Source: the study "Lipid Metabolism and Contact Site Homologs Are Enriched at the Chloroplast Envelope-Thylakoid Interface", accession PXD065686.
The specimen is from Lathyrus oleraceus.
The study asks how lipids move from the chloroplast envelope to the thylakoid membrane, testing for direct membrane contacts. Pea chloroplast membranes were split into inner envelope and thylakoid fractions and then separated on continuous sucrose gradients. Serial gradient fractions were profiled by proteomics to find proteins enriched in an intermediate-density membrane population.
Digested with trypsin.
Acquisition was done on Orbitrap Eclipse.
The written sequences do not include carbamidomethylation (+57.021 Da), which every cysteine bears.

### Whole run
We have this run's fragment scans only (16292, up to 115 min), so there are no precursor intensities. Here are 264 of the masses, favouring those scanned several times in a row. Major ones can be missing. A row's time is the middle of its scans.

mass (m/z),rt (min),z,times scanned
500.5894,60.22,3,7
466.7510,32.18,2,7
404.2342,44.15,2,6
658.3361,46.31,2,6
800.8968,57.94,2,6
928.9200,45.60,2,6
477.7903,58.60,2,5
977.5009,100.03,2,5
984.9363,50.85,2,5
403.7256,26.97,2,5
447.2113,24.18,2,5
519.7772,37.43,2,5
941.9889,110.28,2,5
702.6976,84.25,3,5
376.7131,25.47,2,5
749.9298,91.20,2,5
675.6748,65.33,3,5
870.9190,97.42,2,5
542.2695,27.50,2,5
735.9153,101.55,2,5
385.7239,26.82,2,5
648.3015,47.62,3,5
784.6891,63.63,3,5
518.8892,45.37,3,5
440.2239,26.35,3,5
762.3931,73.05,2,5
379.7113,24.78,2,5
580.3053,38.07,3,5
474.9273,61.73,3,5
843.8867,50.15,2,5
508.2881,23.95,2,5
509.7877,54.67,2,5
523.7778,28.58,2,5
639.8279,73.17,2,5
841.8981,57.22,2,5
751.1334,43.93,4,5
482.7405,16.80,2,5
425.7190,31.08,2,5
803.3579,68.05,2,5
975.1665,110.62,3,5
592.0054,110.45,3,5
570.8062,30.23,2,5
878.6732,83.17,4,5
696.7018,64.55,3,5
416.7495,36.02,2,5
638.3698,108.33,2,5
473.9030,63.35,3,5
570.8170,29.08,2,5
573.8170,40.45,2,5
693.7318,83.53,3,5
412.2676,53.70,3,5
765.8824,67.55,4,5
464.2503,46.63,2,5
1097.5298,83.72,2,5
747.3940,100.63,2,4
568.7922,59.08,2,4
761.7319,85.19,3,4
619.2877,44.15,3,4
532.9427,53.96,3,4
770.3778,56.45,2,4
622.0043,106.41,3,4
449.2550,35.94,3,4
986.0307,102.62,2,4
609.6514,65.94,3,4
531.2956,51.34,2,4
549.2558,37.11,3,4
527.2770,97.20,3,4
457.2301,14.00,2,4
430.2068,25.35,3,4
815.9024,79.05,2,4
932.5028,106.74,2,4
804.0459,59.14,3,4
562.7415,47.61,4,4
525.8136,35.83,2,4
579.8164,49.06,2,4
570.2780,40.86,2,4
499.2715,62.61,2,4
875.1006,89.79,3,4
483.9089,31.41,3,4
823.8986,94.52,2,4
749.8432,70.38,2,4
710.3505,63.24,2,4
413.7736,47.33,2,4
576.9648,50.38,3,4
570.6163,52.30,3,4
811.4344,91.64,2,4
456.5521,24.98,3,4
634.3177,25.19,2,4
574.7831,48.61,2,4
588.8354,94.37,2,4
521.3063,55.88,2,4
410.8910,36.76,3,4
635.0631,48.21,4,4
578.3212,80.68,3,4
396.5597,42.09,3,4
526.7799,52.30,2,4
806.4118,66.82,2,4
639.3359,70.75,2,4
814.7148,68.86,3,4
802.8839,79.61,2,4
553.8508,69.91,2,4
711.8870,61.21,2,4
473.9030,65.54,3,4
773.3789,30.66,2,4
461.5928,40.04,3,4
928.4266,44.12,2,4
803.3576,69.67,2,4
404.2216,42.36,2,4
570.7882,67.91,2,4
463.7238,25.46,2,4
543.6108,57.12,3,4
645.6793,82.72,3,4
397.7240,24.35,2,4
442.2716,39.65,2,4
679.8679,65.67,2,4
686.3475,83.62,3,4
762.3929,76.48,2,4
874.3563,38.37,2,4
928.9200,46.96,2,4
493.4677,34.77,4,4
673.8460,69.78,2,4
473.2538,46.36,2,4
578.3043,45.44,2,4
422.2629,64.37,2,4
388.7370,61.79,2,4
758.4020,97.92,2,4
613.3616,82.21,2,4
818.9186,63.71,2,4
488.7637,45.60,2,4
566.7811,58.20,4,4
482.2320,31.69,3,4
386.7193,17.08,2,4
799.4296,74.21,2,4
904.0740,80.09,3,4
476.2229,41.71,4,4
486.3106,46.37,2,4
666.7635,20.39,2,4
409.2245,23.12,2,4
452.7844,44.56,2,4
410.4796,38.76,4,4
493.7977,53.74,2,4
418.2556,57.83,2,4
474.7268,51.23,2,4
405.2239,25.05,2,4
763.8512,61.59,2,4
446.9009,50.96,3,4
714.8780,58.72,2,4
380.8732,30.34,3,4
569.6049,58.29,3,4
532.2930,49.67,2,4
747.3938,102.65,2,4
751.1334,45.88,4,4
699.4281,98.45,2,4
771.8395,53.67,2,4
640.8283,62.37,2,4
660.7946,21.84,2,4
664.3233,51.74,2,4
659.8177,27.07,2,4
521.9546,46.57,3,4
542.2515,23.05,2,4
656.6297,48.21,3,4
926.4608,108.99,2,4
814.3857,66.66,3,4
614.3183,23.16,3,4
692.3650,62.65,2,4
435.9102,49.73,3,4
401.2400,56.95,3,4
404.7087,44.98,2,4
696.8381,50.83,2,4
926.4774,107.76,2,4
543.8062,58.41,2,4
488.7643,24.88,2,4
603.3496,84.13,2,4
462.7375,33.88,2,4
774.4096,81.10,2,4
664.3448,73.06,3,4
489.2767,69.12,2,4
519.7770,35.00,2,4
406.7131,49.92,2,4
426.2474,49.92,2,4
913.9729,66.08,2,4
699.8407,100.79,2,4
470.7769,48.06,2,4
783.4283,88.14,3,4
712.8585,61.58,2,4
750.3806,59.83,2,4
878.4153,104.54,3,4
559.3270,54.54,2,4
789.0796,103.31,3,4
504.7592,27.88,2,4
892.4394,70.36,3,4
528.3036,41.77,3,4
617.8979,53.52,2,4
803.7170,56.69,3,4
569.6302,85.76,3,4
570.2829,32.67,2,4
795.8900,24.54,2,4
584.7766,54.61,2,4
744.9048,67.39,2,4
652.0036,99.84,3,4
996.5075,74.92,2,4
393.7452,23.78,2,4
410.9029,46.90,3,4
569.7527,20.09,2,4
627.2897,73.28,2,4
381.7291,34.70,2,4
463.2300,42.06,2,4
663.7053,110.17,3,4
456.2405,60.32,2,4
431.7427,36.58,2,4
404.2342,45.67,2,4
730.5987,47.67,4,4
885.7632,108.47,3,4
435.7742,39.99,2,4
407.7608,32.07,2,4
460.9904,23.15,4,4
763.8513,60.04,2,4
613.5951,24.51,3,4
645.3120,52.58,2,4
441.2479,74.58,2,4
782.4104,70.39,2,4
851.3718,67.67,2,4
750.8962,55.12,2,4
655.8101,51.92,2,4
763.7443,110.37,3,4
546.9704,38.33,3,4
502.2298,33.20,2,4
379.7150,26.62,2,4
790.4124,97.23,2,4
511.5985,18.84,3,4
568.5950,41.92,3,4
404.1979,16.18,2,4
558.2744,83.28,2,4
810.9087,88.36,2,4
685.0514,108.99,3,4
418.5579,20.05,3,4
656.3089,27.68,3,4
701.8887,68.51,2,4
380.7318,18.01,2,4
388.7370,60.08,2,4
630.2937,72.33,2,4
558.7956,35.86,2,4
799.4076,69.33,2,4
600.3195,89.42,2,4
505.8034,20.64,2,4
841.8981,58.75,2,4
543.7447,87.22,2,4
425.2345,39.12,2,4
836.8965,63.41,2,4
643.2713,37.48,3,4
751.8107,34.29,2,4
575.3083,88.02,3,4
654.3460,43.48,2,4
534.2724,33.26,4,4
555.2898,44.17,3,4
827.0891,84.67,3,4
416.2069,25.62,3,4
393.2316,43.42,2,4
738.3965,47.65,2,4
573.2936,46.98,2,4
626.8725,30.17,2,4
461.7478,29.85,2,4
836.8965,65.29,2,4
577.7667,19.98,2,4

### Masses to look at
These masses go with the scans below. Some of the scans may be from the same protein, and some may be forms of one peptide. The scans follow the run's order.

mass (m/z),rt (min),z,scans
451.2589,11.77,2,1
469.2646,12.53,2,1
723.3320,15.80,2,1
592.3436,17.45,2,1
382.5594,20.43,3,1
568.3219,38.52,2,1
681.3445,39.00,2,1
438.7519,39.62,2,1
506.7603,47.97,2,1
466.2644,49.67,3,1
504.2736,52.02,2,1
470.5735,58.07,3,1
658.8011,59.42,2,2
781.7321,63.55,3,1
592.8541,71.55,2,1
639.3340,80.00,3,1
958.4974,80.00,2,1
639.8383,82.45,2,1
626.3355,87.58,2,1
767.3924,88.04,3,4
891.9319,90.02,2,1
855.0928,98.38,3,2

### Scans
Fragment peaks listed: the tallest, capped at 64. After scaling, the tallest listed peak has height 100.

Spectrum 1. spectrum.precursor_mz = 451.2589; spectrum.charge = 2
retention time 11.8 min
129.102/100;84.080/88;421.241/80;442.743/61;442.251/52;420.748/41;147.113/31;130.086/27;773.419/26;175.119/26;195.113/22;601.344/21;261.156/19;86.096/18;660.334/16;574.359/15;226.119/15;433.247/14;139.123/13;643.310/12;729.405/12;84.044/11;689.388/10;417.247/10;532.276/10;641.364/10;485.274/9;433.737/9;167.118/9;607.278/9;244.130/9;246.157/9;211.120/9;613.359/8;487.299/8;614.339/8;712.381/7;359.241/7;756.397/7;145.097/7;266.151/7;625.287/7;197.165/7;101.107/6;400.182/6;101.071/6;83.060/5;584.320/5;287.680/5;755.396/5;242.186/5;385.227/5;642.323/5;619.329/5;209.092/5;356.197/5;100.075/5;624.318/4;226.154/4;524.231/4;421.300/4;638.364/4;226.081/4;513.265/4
Identified fragments: 147.11 -> y1 | 261.16 -> y2 | 532.28 -> y5 | 660.33 -> y6 | 773.42 -> y7 | 242.19 -> b2 | 641.36 -> b6 | 755.40 -> b7 | 129.10 -> y1-H2O | 130.09 -> y1-NH3 | 244.13 -> y2-NH3 | 642.32 -> y6-H2O | 643.31 -> y6-NH3 | 756.40 -> y7-NH3 | 101.11 -> a1 | 442.25 -> parent-H2O++ | 442.74 -> parent-NH3++ | 400.18 -> internal-QGDV | 84.04 -> imm(Q-NH3) | 84.08 -> imm(K-NH3) | 86.10 -> imm(L/I) | 101.07 -> imm(Q)
Proposed peptide: KLQGDVNK
Assignment confidence: fairly high, 95%
Alternative assignments: none close
Protein: BHLH domain-containing protein (KIW84_072765, A0A9D4ZXZ0)
Probable co-eluting peptide: ATQNQLAR/2 at m/z 451.25, with 175.12 -> y1 | 246.16 -> y2 | 359.24 -> y3 | 487.30 -> y4 | 601.34 -> y5 | 729.41 -> y6

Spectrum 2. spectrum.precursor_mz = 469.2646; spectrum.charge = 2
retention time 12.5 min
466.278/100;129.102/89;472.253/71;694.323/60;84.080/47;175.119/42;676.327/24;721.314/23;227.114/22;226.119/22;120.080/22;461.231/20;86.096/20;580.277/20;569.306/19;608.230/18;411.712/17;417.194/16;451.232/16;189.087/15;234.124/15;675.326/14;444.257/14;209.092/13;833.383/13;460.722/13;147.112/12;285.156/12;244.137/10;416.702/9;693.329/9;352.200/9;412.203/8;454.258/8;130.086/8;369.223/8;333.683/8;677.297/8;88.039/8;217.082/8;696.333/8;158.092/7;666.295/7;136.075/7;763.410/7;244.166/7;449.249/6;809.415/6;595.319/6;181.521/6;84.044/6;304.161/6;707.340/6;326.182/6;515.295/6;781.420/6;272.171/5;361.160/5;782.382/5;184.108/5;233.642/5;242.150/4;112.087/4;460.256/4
Identified fragments: 175.12 -> y1 | 272.17 -> y2 | 369.22 -> y3 | 466.28 -> y4 | 233.64 -> y4++ | 595.32 -> y5 | 244.14 -> b2 | 472.25 -> b4 | 569.31 -> b5 | 285.16 -> b5++ | 333.68 -> b6++ | 763.41 -> b7 | 158.09 -> y1-NH3 | 352.20 -> y3-NH3 | 449.25 -> y4-NH3 | 227.11 -> b2-NH3 | 326.18 -> b3-NH3 | 444.26 -> a4 | 460.26 -> parent-H2O++ | 84.04 -> imm(E-H2O) | 112.09 -> imm(R-NH3)
Proposed peptide: SRVEPPPR
Assignment confidence: high, 99%
Alternative assignments: none close
Protein: GST N-terminal domain-containing protein (KIW84_010029, A0A9D5B978)

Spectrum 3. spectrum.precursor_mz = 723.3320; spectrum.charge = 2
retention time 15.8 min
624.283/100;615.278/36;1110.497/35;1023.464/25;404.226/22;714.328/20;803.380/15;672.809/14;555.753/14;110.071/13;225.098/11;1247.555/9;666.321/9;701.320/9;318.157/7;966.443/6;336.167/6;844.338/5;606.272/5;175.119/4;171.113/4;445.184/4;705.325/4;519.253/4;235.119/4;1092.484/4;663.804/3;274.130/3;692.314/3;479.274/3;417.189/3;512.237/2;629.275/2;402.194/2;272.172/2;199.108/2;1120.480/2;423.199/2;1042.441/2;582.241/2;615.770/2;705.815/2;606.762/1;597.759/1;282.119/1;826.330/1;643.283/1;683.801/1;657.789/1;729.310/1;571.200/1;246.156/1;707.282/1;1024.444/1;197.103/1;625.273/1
Identified fragments: 175.12 -> y1 | 246.16 -> y2 | 404.23 -> y4 | 519.25 -> y5 | 666.32 -> y6 | 803.38 -> y7 | 402.19 -> y7++ | 966.44 -> y8 | 1023.46 -> y9 | 512.24 -> y9++ | 1110.50 -> y10 | 555.75 -> y10++ | 1247.56 -> y11 | 624.28 -> y11++ | 672.81 -> y12++ | 199.11 -> b2 | 336.17 -> b3 | 423.20 -> b4 | 643.28 -> b6 | 1042.44 -> b9 | 1092.48 -> y10-H2O | 615.28 -> y11-H2O++ | 615.77 -> y11-NH3++ | 663.80 -> y12-H2O++ | 318.16 -> b3-H2O | 625.27 -> b6-H2O | 171.11 -> a2 | 714.33 -> parent-H2O++ | 197.10 -> internal-HS-CO | 225.10 -> internal-HS | 235.12 -> internal-PH | 282.12 -> internal-HSG | 445.18 -> internal-HSGY | 110.07 -> imm(H)
Proposed peptide: TPHSGYHFDGTAR
Assignment confidence: high, 99%
Alternative assignments: none close
Protein: Tocopherol cyclase (KIW84_050747, A0A9D5ACW0)

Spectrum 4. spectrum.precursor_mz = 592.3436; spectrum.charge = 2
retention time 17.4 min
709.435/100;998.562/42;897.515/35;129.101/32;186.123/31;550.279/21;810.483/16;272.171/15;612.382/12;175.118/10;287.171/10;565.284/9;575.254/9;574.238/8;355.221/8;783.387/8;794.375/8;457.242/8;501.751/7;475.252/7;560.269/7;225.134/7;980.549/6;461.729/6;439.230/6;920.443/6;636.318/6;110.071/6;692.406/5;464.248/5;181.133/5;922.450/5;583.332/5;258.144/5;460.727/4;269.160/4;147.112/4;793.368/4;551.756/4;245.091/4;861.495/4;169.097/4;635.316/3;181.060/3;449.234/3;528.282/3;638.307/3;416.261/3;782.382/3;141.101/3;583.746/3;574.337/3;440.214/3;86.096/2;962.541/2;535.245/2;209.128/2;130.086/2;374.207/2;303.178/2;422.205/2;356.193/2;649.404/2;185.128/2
Identified fragments: 175.12 -> y1 | 303.18 -> y2 | 416.26 -> y3 | 612.38 -> y5 | 709.44 -> y6 | 355.22 -> y6++ | 810.48 -> y7 | 897.52 -> y8 | 998.56 -> y9 | 186.12 -> b2 | 287.17 -> b3 | 374.21 -> b4 | 475.25 -> b5 | 692.41 -> y6-NH3 | 980.55 -> y9-H2O | 169.10 -> b2-NH3 | 269.16 -> b3-H2O | 356.19 -> b4-H2O | 457.24 -> b5-H2O | 583.33 -> parent-H2O++ | 86.10 -> imm(L/I)
Proposed peptide: GKTSTPPVLQR
Assignment confidence: high, 99%
Alternative assignments: none close
Protein: Tocopherol cyclase (KIW84_050747, A0A9D5ACW0)

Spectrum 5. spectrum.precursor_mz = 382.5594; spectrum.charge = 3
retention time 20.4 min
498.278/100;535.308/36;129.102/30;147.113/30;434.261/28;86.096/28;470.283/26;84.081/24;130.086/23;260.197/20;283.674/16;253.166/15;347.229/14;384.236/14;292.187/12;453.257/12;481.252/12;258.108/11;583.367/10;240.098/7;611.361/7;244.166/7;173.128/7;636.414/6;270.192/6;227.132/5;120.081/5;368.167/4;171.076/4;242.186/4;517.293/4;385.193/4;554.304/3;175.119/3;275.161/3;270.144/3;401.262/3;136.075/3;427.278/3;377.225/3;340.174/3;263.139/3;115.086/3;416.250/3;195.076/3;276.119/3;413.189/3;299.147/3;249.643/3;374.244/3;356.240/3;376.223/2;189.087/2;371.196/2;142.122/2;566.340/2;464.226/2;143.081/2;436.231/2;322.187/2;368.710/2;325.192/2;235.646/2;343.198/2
Identified fragments: 147.11 -> y1 | 260.20 -> y2 | 347.23 -> y3 | 434.26 -> y4 | 535.31 -> y5 | 270.19 -> b2 | 384.24 -> b3 | 498.28 -> b4 | 249.64 -> b4++ | 611.36 -> b5 | 129.10 -> y1-H2O | 130.09 -> y1-NH3 | 242.19 -> y2-H2O | 416.25 -> y4-H2O | 517.29 -> y5-H2O | 253.17 -> b2-NH3 | 481.25 -> b4-NH3 | 356.24 -> a3 | 470.28 -> a4 | 583.37 -> a5 | 171.08 -> internal-TS-H2O | 189.09 -> internal-TS | 258.11 -> internal-TSS-H2O | 276.12 -> internal-TSS | 385.19 -> internal-RNN | 84.08 -> imm(K-NH3) | 86.10 -> imm(L/I)
Proposed peptide: IRNNLTSSLK
Assignment confidence: high, 99%
Alternative assignments: none close
Protein: dihydrolipoyl dehydrogenase (KIW84_040884, A0A9D4X8H0)

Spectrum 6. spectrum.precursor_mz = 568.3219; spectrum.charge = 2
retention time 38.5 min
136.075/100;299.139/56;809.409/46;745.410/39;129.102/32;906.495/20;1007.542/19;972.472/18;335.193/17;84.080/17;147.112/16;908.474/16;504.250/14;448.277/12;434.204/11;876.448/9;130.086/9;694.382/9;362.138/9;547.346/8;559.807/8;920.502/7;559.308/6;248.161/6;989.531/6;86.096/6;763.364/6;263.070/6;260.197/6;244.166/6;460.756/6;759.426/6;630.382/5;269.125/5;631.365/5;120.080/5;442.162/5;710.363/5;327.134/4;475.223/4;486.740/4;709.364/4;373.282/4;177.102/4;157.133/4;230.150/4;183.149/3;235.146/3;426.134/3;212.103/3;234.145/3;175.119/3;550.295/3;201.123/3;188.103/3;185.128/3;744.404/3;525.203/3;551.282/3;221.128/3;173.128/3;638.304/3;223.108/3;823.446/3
Identified fragments: 147.11 -> y1 | 260.20 -> y2 | 373.28 -> y3 | 631.37 -> y5 | 759.43 -> y6 | 906.50 -> y7 | 1007.54 -> y8 | 230.15 -> b2 | 763.36 -> b6 | 876.45 -> b7 | 989.53 -> b8 | 129.10 -> y1-H2O | 130.09 -> y1-NH3 | 559.81 -> parent-NH3++ | 84.08 -> imm(K-NH3) | 86.10 -> imm(L/I) | 120.08 -> imm(F)
Proposed peptide: KTFQEELLK
Assignment confidence: high, 99%
Alternative assignments: none close
Protein: Long chain acyl-CoA synthetase 9 (KIW84_061175, A0A9D5A3T3)
Probable co-eluting peptide: YYDM[Oxidation]VLSTK/2 at m/z 568.27, with 248.16 -> y2 | 327.13 -> b2 | 335.19 -> y3 | 442.16 -> b3 | 448.28 -> y4 | 547.35 -> y5 | 694.38 -> y6 | 809.41 -> y7 | 972.47 -> y8

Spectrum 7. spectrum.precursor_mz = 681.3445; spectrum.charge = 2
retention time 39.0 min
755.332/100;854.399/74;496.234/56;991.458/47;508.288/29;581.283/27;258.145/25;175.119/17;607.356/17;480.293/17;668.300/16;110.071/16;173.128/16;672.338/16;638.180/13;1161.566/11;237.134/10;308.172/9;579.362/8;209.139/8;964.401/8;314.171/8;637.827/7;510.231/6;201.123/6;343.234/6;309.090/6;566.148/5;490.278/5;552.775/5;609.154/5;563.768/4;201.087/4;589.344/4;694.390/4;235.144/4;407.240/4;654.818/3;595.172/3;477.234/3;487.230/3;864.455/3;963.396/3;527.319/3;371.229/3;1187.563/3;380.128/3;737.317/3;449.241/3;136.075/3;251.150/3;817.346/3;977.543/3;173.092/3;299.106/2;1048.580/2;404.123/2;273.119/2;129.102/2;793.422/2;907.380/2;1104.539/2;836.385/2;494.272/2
Identified fragments: 175.12 -> y1 | 510.23 -> y4 | 668.30 -> y6 | 755.33 -> y7 | 854.40 -> y8 | 991.46 -> y9 | 496.23 -> y9++ | 1104.54 -> y10 | 552.78 -> y10++ | 1161.57 -> y11 | 581.28 -> y11++ | 637.83 -> y12++ | 201.12 -> b2 | 258.15 -> b3 | 371.23 -> b4 | 508.29 -> b5 | 607.36 -> b6 | 694.39 -> b7 | 1187.56 -> b12 | 273.12 -> y2-NH3 | 737.32 -> y7-H2O | 836.39 -> y8-H2O | 487.23 -> y9-H2O++ | 490.28 -> b5-H2O | 589.34 -> b6-H2O | 173.13 -> a2 | 343.23 -> a4 | 480.29 -> a5 | 579.36 -> a6 | 672.34 -> parent-H2O++ | 209.14 -> internal-HV-CO | 237.13 -> internal-HV | 251.15 -> internal-LH | 308.17 -> internal-GLH | 407.24 -> internal-GLHV | 110.07 -> imm(H) | 136.08 -> imm(Y)
Proposed peptide: SLGLHVSSAGYDR
Assignment confidence: high, 99%
Alternative assignments: none close
Protein: dihydrolipoyl dehydrogenase (KIW84_040884, A0A9D4X8H0)

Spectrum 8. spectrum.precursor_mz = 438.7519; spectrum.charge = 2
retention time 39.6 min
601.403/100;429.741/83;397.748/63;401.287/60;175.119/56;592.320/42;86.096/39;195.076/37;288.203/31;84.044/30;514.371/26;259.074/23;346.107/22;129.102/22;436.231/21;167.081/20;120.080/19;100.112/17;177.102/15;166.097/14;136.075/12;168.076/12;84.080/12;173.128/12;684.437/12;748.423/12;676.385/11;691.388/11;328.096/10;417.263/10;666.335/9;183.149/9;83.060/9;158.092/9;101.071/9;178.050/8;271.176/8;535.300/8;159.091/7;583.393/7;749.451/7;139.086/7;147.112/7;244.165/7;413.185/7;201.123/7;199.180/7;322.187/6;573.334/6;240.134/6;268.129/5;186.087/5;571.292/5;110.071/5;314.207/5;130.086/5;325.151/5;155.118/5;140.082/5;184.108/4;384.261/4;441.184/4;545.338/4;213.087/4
Identified fragments: 175.12 -> y1 | 288.20 -> y2 | 401.29 -> y3 | 514.37 -> y4 | 601.40 -> y5 | 158.09 -> y1-NH3 | 271.18 -> y2-NH3 | 384.26 -> y3-NH3 | 583.39 -> y5-H2O | 684.44 -> y6-CH4SO | 259.07 -> b2-NH3 | 346.11 -> b3-NH3 | 571.29 -> b5-H2O | 101.07 -> a1 | 173.13 -> internal-SL-CO | 201.12 -> internal-SL | 314.21 -> internal-SLL | 84.04 -> imm(Q-NH3) | 86.10 -> imm(L/I)
Proposed peptide: QM[Oxidation]SLLLR
Assignment confidence: fairly high, 90%
Alternative assignments: none close
Protein: ATP synthase subunit alpha, chloroplastic (atpA, P08215)

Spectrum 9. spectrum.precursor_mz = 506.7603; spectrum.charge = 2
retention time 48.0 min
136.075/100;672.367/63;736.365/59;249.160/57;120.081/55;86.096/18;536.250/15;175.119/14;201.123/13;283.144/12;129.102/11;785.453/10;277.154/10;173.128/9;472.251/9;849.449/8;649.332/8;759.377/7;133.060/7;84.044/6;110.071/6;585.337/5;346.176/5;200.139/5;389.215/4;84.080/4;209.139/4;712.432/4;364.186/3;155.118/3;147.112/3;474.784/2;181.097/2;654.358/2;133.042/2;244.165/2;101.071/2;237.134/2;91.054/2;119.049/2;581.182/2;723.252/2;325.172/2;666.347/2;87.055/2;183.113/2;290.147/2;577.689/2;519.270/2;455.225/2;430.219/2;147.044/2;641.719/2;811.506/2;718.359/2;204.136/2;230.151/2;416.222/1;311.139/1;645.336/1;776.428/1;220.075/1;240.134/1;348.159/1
Identified fragments: 175.12 -> y1 | 290.15 -> y2 | 389.22 -> y3 | 536.25 -> y4 | 649.33 -> y5 | 325.17 -> y5++ | 736.37 -> y6 | 849.45 -> y7 | 277.15 -> b2 | 364.19 -> b3 | 472.25 -> y4-CH4SO | 585.34 -> y5-CH4SO | 672.37 -> y6-CH4SO | 718.36 -> y6-H2O | 785.45 -> y7-CH4SO | 416.22 -> y7-H2O++ | 346.18 -> b3-H2O | 249.16 -> a2 | 173.13 -> internal-LS-CO | 183.11 -> internal-LS-H2O | 201.12 -> internal-LS | 348.16 -> internal-SIM[Oxidation] | 86.10 -> imm(L/I) | 136.08 -> imm(Y)
Proposed peptide: YLSIM[Oxidation]VDR
Assignment confidence: high, 99%
Alternative assignments: none close
Protein: Carotene epsilon-monooxygenase, chloroplastic (KIW84_062084, A0A9D5A5C6)

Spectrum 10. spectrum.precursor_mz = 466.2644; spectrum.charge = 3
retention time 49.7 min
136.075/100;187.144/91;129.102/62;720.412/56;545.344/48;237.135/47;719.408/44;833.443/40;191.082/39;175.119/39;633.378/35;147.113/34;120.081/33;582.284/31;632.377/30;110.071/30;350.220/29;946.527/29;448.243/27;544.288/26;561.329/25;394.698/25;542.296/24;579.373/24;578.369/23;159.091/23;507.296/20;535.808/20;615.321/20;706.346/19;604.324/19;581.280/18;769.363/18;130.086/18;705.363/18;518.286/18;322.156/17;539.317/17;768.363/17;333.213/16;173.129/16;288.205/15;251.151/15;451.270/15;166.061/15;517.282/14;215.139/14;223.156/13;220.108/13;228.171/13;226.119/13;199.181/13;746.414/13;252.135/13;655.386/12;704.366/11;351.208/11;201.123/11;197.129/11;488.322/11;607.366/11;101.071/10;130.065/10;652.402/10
Identified fragments: 147.11 -> y1 | 333.21 -> y3 | 448.24 -> y4 | 561.33 -> y5 | 746.41 -> y7 | 833.44 -> y8 | 946.53 -> y9 | 542.30 -> y10++ | 215.14 -> b2 | 451.27 -> b4 | 129.10 -> y1-H2O | 130.09 -> y1-NH3 | 197.13 -> b2-H2O | 633.38 -> b6-H2O | 187.14 -> a2 | 350.22 -> internal-LVH | 101.07 -> imm(Q) | 110.07 -> imm(H)
Proposed peptide: TLVHISGQLDSVK
Assignment confidence: high, 99%
Alternative assignments: none close
Protein: Long chain acyl-CoA synthetase 9 (KIW84_061175, A0A9D5A3T3)
Probable co-eluting peptide: VKVPPGVSSGSILR/3 at m/z 465.95, with 175.12 -> y1 | 228.17 -> b2 | 288.21 -> y2 | 488.32 -> y4 | 545.34 -> y5 | 578.37 -> b6 | 632.38 -> y6 | 719.41 -> y7

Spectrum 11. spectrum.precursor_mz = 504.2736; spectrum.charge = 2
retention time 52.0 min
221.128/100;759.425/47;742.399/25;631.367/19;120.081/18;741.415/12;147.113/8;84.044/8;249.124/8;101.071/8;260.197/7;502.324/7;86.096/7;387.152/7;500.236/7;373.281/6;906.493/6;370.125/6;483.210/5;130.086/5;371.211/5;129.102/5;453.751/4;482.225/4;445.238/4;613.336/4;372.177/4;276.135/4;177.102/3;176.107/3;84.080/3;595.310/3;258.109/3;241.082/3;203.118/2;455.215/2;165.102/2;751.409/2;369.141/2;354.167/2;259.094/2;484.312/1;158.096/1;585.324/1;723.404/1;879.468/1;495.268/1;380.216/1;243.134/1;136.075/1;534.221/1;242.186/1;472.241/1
Against scan 6, this peptide measures about 128.10 Da lighter. Shared peaks include scan 6's y1, y2, y3, y5, y6 and y7.
Identified fragments: 147.11 -> y1 | 260.20 -> y2 | 373.28 -> y3 | 502.32 -> y4 | 631.37 -> y5 | 759.43 -> y6 | 380.22 -> y6++ | 906.49 -> y7 | 453.75 -> y7++ | 249.12 -> b2 | 129.10 -> y1-H2O | 130.09 -> y1-NH3 | 242.19 -> y2-H2O | 484.31 -> y4-H2O | 741.42 -> y6-H2O | 742.40 -> y6-NH3 | 371.21 -> y6-H2O++ | 445.24 -> y7-NH3++ | 221.13 -> a2 | 495.27 -> parent-H2O++ | 241.08 -> internal-EE-H2O | 243.13 -> internal-EL | 258.11 -> internal-QE | 259.09 -> internal-EE | 276.14 -> internal-FQ | 354.17 -> internal-EEL-H2O | 369.14 -> internal-QEE-H2O | 372.18 -> internal-EEL | 387.15 -> internal-QEE | 500.24 -> internal-QEEL | 534.22 -> internal-FQEE | 84.04 -> imm(E-H2O) | 84.08 -> imm(K-NH3) | 86.10 -> imm(L/I) | 101.07 -> imm(Q) | 120.08 -> imm(F)
Proposed peptide: TFQEELLK
Assignment confidence: high, 99%
Alternative assignments: none close
Protein: Long chain acyl-CoA synthetase 9 (KIW84_061175, A0A9D5A3T3)

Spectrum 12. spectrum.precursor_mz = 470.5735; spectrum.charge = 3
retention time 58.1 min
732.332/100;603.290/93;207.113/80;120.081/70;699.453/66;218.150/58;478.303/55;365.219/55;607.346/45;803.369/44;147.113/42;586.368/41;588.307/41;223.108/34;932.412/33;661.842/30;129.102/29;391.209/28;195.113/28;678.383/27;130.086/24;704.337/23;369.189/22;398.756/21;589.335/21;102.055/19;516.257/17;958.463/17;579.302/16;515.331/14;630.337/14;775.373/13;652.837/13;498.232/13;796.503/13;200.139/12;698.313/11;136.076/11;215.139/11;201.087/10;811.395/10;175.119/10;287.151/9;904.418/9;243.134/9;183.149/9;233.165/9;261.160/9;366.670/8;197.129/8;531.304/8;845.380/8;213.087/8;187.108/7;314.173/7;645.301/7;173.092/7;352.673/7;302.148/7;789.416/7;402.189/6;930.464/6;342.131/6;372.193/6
Identified fragments: 147.11 -> y1 | 218.15 -> y2 | 365.22 -> y3 | 478.30 -> y4 | 607.35 -> y5 | 678.38 -> y6 | 588.31 -> y10++ | 661.84 -> y11++ | 391.21 -> b3 | 603.29 -> b5 | 302.15 -> b5++ | 732.33 -> b6 | 366.67 -> b6++ | 803.37 -> b7 | 402.19 -> b7++ | 932.41 -> b8 | 129.10 -> y1-H2O | 130.09 -> y1-NH3 | 200.14 -> y2-H2O | 589.34 -> y5-H2O | 789.42 -> y7-H2O | 579.30 -> y10-H2O++ | 652.84 -> y11-H2O++ | 207.11 -> a2 | 704.34 -> a6 | 775.37 -> a7 | 904.42 -> a8 | 173.09 -> internal-EA-CO | 201.09 -> internal-EA | 213.09 -> internal-PD | 215.14 -> internal-EL-CO | 233.17 -> internal-LF-CO | 243.13 -> internal-EL | 261.16 -> internal-LF | 314.17 -> internal-AEL | 342.13 -> internal-PDE | 369.19 -> internal-RPD | 498.23 -> internal-RPDE | 516.26 -> internal-FRPD | 102.06 -> imm(E) | 120.08 -> imm(F)
Proposed peptide: SFRPDEAELFAK
Assignment confidence: high, 99%
Alternative assignments: none close
Protein: Peptidase S49 domain-containing protein (KIW84_010733, A0A9D4YPC1)

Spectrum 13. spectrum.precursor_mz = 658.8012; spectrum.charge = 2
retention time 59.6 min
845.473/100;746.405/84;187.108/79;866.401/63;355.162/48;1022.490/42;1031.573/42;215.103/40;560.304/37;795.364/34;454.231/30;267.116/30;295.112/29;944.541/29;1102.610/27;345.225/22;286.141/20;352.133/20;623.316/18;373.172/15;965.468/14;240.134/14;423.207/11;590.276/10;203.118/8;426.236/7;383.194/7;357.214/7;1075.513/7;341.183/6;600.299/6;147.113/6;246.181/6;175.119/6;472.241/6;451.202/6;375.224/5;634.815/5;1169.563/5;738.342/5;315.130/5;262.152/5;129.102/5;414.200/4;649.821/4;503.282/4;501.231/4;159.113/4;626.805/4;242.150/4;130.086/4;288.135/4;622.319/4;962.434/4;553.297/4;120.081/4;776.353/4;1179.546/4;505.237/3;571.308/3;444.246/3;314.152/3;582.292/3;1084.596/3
Identified fragments: 175.12 -> y1 | 345.23 -> y3 | 623.32 -> y5 | 738.34 -> y6 | 795.36 -> y7 | 866.40 -> y8 | 965.47 -> y9 | 1022.49 -> y10 | 1169.56 -> y11 | 295.11 -> b2 | 352.13 -> b3 | 451.20 -> b4 | 288.14 -> b3-CH4SO | 267.12 -> a2 | 423.21 -> a4 | 626.81 -> parent-CH4SO++ | 120.08 -> imm(F)
Proposed peptide: M[Oxidation]FGVAGDYDGIR
Assignment confidence: high, 99%
Alternative assignments: none close
Protein: Smr domain-containing protein (KIW84_042401, A0A9D4XCW5)
Probable co-eluting peptide: DVASVVSVGQEVK/2 at m/z 658.86, with 147.11 -> y1 | 215.10 -> b2 | 246.18 -> y2 | 286.14 -> b3 | 373.17 -> b4 | 375.22 -> y3 | 472.24 -> b5 | 503.28 -> y4 | 560.30 -> y5 | 571.31 -> b6 | 746.41 -> y7 | 845.47 -> y8 | 944.54 -> y9 | 1031.57 -> y10 | 1102.61 -> y11

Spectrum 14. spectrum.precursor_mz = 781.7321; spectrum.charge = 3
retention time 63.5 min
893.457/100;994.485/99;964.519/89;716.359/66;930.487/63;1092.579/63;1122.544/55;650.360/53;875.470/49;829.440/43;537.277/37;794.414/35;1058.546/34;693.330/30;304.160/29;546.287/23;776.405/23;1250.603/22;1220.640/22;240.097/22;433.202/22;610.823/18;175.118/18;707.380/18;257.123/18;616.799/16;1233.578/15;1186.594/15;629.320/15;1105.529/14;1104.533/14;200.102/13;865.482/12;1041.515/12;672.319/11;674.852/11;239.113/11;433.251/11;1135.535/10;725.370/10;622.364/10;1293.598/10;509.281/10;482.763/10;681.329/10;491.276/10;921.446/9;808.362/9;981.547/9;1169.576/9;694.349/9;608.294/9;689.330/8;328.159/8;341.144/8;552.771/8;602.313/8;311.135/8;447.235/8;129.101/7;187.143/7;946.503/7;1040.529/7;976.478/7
Identified fragments: nothing assigned
Proposed peptide: unknown
Part of the spectrum fits: TGIQHIGSVAQQQTLSM[Oxidation]IEER/3 at m/z 781.40, with 175.12 -> y1 | 304.16 -> y2 | 433.20 -> y3 | 537.28 -> b5 | 546.29 -> y4 | 650.36 -> b6 | 707.38 -> b7 | 794.41 -> b8 | 964.52 -> b10 | 994.49 -> y8 | 1092.58 -> b11 | 1122.54 -> y9 | 1220.64 -> b12 | 1250.60 -> y10

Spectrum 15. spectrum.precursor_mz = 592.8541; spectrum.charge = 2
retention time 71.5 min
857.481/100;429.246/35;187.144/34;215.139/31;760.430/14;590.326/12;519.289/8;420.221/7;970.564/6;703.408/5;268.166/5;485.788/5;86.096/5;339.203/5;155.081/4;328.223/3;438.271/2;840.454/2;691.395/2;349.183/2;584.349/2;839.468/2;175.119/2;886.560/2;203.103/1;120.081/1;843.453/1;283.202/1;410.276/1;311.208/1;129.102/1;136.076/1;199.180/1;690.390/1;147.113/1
Identified fragments: 175.12 -> y1 | 349.18 -> y3 | 420.22 -> y4 | 519.29 -> y5 | 590.33 -> y6 | 703.41 -> y7 | 760.43 -> y8 | 857.48 -> y9 | 429.25 -> y9++ | 970.56 -> y10 | 485.79 -> y10++ | 215.14 -> b2 | 328.22 -> b3 | 839.47 -> y9-H2O | 840.45 -> y9-NH3 | 187.14 -> a2 | 155.08 -> internal-PG | 268.17 -> internal-IPG | 339.20 -> internal-PGLA | 438.27 -> internal-PGLAV | 86.10 -> imm(L/I)
Proposed peptide: TLIPGLAVASSR
Assignment confidence: high, 99%
Alternative assignments: none close
Protein: Protein TAB2 chloroplastic (KIW84_055830, A0A9D4X182)

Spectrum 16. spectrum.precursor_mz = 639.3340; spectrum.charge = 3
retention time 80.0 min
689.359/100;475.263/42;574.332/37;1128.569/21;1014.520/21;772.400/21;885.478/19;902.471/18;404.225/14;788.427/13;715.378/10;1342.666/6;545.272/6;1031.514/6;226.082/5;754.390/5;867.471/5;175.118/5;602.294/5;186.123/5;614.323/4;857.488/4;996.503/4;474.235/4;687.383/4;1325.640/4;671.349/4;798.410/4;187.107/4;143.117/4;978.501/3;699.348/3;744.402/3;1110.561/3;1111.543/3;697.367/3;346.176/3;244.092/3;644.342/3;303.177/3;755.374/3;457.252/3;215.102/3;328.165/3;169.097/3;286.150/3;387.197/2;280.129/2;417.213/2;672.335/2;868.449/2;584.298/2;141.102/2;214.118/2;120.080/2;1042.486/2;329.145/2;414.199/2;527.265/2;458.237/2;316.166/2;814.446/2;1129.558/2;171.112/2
Identified fragments: 175.12 -> y1 | 303.18 -> y2 | 404.23 -> y3 | 475.26 -> y4 | 574.33 -> y5 | 689.36 -> y6 | 788.43 -> y7 | 902.47 -> y8 | 1031.51 -> y9 | 169.10 -> b2 | 316.17 -> b3 | 417.21 -> b4 | 545.27 -> b5 | 602.29 -> b6 | 715.38 -> b7 | 772.40 -> b8 | 885.48 -> b9 | 1014.52 -> b10 | 1128.57 -> b11 | 1342.67 -> b13 | 286.15 -> y2-NH3 | 387.20 -> y3-NH3 | 457.25 -> y4-H2O | 458.24 -> y4-NH3 | 671.35 -> y6-H2O | 672.34 -> y6-NH3 | 527.27 -> b5-H2O | 697.37 -> b7-H2O | 754.39 -> b8-H2O | 755.37 -> b8-NH3 | 867.47 -> b9-H2O | 868.45 -> b9-NH3 | 1110.56 -> b11-H2O | 1111.54 -> b11-NH3 | 1325.64 -> b13-NH3 | 141.10 -> a2 | 687.38 -> a7 | 744.40 -> a8 | 857.49 -> a9 | 143.12 -> internal-GL-CO | 171.11 -> internal-GL | 186.12 -> internal-NV-CO | 187.11 -> internal-VD-CO | 214.12 -> internal-NV | 215.10 -> internal-VD | 226.08 -> internal-EN-H2O | 244.09 -> internal-EN | 328.17 -> internal-PFT-H2O | 329.15 -> internal-NVD | 346.18 -> internal-PFT | 414.20 -> internal-GLEN | 474.24 -> internal-PFTQ | 644.34 -> internal-PFTQGL | 120.08 -> imm(F)
Proposed peptide: APFTQGLGLENVDVATQR
Assignment confidence: high, 99%
Alternative assignments: none close
Protein: dihydrolipoyl dehydrogenase (KIW84_040884, A0A9D4X8H0)

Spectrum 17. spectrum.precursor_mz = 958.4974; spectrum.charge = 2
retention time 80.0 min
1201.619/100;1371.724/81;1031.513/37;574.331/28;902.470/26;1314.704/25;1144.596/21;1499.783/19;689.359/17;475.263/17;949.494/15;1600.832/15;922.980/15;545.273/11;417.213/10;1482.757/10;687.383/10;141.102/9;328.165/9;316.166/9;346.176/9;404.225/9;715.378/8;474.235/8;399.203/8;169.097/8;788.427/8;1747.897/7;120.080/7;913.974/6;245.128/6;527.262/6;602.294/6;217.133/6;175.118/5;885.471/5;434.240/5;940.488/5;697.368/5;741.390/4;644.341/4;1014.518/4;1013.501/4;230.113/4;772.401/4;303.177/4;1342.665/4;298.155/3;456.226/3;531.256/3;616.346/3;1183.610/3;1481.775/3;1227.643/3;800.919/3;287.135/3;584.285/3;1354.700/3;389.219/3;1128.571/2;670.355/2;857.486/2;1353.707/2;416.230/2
The same neutral mass as scan 16, in a different charge state and at about the same time. The peaks in common include scan 16's y2, y3, y4, y5, y6, y7, y8 and y9.
Identified fragments: 175.12 -> y1 | 303.18 -> y2 | 404.23 -> y3 | 475.26 -> y4 | 574.33 -> y5 | 689.36 -> y6 | 788.43 -> y7 | 902.47 -> y8 | 1031.51 -> y9 | 1144.60 -> y10 | 1201.62 -> y11 | 1314.70 -> y12 | 1371.72 -> y13 | 1499.78 -> y14 | 1600.83 -> y15 | 800.92 -> y15++ | 1747.90 -> y16 | 922.98 -> y17++ | 169.10 -> b2 | 316.17 -> b3 | 417.21 -> b4 | 545.27 -> b5 | 602.29 -> b6 | 715.38 -> b7 | 772.40 -> b8 | 1014.52 -> b10 | 1128.57 -> b11 | 1227.64 -> b12 | 1342.67 -> b13 | 1013.50 -> y9-H2O | 1183.61 -> y11-H2O | 1353.71 -> y13-H2O | 1354.70 -> y13-NH3 | 1481.78 -> y14-H2O | 1482.76 -> y14-NH3 | 741.39 -> y14-H2O++ | 913.97 -> y17-H2O++ | 298.16 -> b3-H2O | 399.20 -> b4-H2O | 527.26 -> b5-H2O | 584.29 -> b6-H2O | 697.37 -> b7-H2O | 141.10 -> a2 | 389.22 -> a4 | 687.38 -> a7 | 949.49 -> parent-H2O++ | 217.13 -> internal-PF-CO | 230.11 -> internal-TQ | 245.13 -> internal-PF | 287.14 -> internal-TQG | 328.17 -> internal-PFT-H2O | 346.18 -> internal-PFT | 474.24 -> internal-PFTQ | 531.26 -> internal-PFTQG | 644.34 -> internal-PFTQGL | 120.08 -> imm(F)
Proposed peptide: APFTQGLGLENVDVATQR
Assignment confidence: high, 99%
Alternative assignments: none close
Protein: dihydrolipoyl dehydrogenase (KIW84_040884, A0A9D4X8H0)

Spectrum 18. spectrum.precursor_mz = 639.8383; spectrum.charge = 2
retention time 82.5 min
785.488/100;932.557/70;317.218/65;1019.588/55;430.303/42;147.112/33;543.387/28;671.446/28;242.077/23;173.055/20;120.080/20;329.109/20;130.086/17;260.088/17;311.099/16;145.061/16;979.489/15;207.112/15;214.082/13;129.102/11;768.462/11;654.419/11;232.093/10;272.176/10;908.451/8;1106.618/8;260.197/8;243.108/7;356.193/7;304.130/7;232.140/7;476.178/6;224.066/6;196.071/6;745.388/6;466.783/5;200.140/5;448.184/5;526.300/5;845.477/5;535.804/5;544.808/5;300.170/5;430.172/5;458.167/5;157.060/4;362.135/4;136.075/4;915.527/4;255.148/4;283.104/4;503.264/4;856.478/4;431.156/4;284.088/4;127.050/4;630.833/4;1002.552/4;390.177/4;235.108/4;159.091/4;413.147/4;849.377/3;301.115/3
Identified fragments: nothing assigned
Proposed peptide: not identified

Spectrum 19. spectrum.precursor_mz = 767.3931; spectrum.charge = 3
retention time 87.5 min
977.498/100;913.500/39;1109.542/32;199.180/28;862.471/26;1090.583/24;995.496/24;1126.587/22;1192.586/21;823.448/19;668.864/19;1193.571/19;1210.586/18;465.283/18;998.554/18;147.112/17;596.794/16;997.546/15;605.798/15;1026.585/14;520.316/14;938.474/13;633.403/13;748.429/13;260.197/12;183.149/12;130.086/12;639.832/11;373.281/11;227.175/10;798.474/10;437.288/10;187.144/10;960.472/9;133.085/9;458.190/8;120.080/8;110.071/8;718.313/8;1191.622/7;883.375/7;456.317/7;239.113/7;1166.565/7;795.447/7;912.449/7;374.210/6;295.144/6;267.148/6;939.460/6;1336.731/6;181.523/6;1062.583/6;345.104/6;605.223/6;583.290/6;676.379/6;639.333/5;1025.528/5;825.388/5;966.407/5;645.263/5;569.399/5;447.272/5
Identified fragments: nothing assigned
Proposed peptide: unknown

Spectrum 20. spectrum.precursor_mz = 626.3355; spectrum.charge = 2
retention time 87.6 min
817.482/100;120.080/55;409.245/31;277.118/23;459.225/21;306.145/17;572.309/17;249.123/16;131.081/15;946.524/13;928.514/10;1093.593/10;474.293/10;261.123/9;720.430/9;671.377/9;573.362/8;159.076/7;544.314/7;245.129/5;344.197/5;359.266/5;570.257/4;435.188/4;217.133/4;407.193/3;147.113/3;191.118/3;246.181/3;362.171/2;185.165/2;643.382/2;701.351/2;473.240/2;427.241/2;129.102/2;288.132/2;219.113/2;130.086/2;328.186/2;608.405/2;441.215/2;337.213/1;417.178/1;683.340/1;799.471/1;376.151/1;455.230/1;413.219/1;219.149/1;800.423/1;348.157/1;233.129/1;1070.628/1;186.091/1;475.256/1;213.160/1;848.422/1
Identified fragments: 147.11 -> y1 | 246.18 -> y2 | 359.27 -> y3 | 474.29 -> y4 | 573.36 -> y5 | 720.43 -> y6 | 817.48 -> y7 | 409.25 -> y7++ | 946.52 -> y8 | 1093.59 -> y9 | 159.08 -> b2 | 306.15 -> b3 | 435.19 -> b4 | 129.10 -> y1-H2O | 130.09 -> y1-NH3 | 799.47 -> y7-H2O | 928.51 -> y8-H2O | 288.13 -> b3-H2O | 417.18 -> b4-H2O | 131.08 -> a2 | 407.19 -> a4 | 185.17 -> internal-IV-CO | 191.12 -> internal-AF-CO | 213.16 -> internal-IV | 217.13 -> internal-PF-CO | 219.11 -> internal-AF | 245.13 -> internal-PF | 249.12 -> internal-FE-CO | 277.12 -> internal-FE | 328.19 -> internal-VDI | 344.20 -> internal-PFV | 348.16 -> internal-AFE | 362.17 -> internal-FVD | 459.23 -> internal-PFVD | 473.24 -> internal-EPFV | 475.26 -> internal-FVDI | 572.31 -> internal-PFVDI | 671.38 -> internal-PFVDIV | 120.08 -> imm(F)
Proposed peptide: SAFEPFVDIVK
Assignment confidence: high, 99%
Alternative assignments: none close
Protein: Uncharacterized protein (KIW84_062023, A0A9D4W675)

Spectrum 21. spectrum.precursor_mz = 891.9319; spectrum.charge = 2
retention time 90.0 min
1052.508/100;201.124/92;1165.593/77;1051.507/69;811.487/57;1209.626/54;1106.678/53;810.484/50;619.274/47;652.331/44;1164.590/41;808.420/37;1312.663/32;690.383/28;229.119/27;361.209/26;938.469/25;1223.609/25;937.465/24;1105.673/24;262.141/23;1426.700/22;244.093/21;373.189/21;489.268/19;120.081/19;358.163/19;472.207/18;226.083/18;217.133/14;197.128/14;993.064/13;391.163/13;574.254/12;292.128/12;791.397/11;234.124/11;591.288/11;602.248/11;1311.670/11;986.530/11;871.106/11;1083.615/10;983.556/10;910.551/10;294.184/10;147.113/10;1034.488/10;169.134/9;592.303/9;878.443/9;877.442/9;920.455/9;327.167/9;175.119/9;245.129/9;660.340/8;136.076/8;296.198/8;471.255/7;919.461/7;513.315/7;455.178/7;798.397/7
Identified fragments: 147.11 -> y1 | 262.14 -> y2 | 361.21 -> y3 | 489.27 -> y4 | 652.33 -> y5 | 808.42 -> y7 | 937.47 -> y8 | 1051.51 -> y9 | 1164.59 -> y10 | 1311.67 -> y11 | 229.12 -> b2 | 358.16 -> b3 | 472.21 -> b4 | 619.27 -> b5 | 471.26 -> y4-H2O | 791.40 -> y7-NH3 | 919.46 -> y8-H2O | 1034.49 -> y9-NH3 | 455.18 -> b4-NH3 | 602.25 -> b5-NH3 | 201.12 -> a2 | 226.08 -> internal-EN-H2O | 244.09 -> internal-EN | 292.13 -> internal-YQ | 391.16 -> internal-ENF | 120.08 -> imm(F) | 136.08 -> imm(Y) | 938.47 -> y8 iso1
Proposed peptide: DIENFINEGVYQVDK
Assignment confidence: high, 99%
Alternative assignments: none close
Protein: Peptidase S49 domain-containing protein (KIW84_010733, A0A9D4YPC1)

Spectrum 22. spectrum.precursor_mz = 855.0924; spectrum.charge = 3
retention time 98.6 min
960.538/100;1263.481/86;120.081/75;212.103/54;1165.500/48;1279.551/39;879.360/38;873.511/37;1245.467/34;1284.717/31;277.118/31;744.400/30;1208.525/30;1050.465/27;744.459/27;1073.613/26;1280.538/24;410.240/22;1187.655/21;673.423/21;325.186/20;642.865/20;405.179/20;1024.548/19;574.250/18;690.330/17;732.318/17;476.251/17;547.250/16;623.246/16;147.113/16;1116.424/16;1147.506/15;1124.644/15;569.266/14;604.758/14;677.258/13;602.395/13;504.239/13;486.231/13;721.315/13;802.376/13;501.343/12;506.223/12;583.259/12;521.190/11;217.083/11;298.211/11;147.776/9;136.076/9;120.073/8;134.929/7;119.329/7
Identified fragments: 147.11 -> y1 | 501.34 -> y4 | 602.40 -> y5 | 673.42 -> y6 | 744.46 -> y7 | 873.51 -> y8 | 960.54 -> y9 | 1073.61 -> y10 | 1187.66 -> y11 | 1284.72 -> y12 | 642.87 -> y12++ | 732.32 -> b6 | 879.36 -> b7 | 1208.53 -> b10 | 1279.55 -> b11 | 325.19 -> internal-PLN | 136.08 -> imm(Y)
Proposed peptide: YPLNEDM[Oxidation]LTDAPNLSEAATQLIK
Assignment confidence: high, 98%
Alternative assignments: none close
Protein: Sulfite reductase [ferredoxin], chloroplastic (SIR, Q75NZ0)

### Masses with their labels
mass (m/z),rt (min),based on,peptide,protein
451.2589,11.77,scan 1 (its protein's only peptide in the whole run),KLQGDVNK,BHLH domain-containing protein (A0A9D4ZXZ0) (rests on one peptide)
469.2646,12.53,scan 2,SRVEPPPR,GST N-terminal domain-containing protein (A0A9D5B978)
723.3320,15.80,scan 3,TPHSGYHFDGTAR,Tocopherol cyclase (A0A9D5ACW0)
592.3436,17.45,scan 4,GKTSTPPVLQR,Tocopherol cyclase (A0A9D5ACW0)
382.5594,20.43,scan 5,IRNNLTSSLK,dihydrolipoyl dehydrogenase (A0A9D4X8H0)
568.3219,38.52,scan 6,KTFQEELLK,Long chain acyl-CoA synthetase 9 (A0A9D5A3T3)
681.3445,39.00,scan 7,SLGLHVSSAGYDR,dihydrolipoyl dehydrogenase (A0A9D4X8H0)
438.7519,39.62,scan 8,QM[Oxidation]SLLLR,atpA
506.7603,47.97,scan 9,YLSIM[Oxidation]VDR,"Carotene epsilon-monooxygenase, chloroplastic (A0A9D5A5C6)"
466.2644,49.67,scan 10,TLVHISGQLDSVK,Long chain acyl-CoA synthetase 9 (A0A9D5A3T3)
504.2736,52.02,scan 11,TFQEELLK,Long chain acyl-CoA synthetase 9 (A0A9D5A3T3)
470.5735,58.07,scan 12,SFRPDEAELFAK,Peptidase S49 domain-containing protein (A0A9D4YPC1)
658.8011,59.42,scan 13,M[Oxidation]FGVAGDYDGIR,Smr domain-containing protein (A0A9D4XCW5)
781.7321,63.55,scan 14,unknown,-
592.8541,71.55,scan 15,TLIPGLAVASSR,Protein TAB2 chloroplastic (A0A9D4X182)
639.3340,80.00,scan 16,APFTQGLGLENVDVATQR,dihydrolipoyl dehydrogenase (A0A9D4X8H0)
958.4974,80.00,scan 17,APFTQGLGLENVDVATQR,dihydrolipoyl dehydrogenase (A0A9D4X8H0)
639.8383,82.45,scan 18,unknown,-
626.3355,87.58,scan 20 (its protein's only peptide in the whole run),SAFEPFVDIVK,Uncharacterized protein (A0A9D4W675) (rests on one peptide)
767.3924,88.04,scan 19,unknown,-
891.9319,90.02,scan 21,DIENFINEGVYQVDK,Peptidase S49 domain-containing protein (A0A9D4YPC1)
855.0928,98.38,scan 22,YPLNEDM[Oxidation]LTDAPNLSEAATQLIK,SIR

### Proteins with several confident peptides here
- Scans 3 and 4: 2 peptides of Tocopherol cyclase (KIW84_050747, A0A9D5ACW0). These scans cover residues 81-93 and 458-468 of its 491 residues.
- Scans 5, 7, 16 and 17: 3 peptides of dihydrolipoyl dehydrogenase (KIW84_040884, A0A9D4X8H0). These scans cover residues 149-161, 175-184 and 356-373 of its 566 residues.
- Scans 6, 10 and 11: 3 peptides of Long chain acyl-CoA synthetase 9 (KIW84_061175, A0A9D5A3T3). These scans cover residues 190-202 and 682-690 of its 694 residues.
- Scans 12 and 21: 2 peptides of Peptidase S49 domain-containing protein (KIW84_010733, A0A9D4YPC1). These scans cover residues 309-323 and 525-536 of its 680 residues.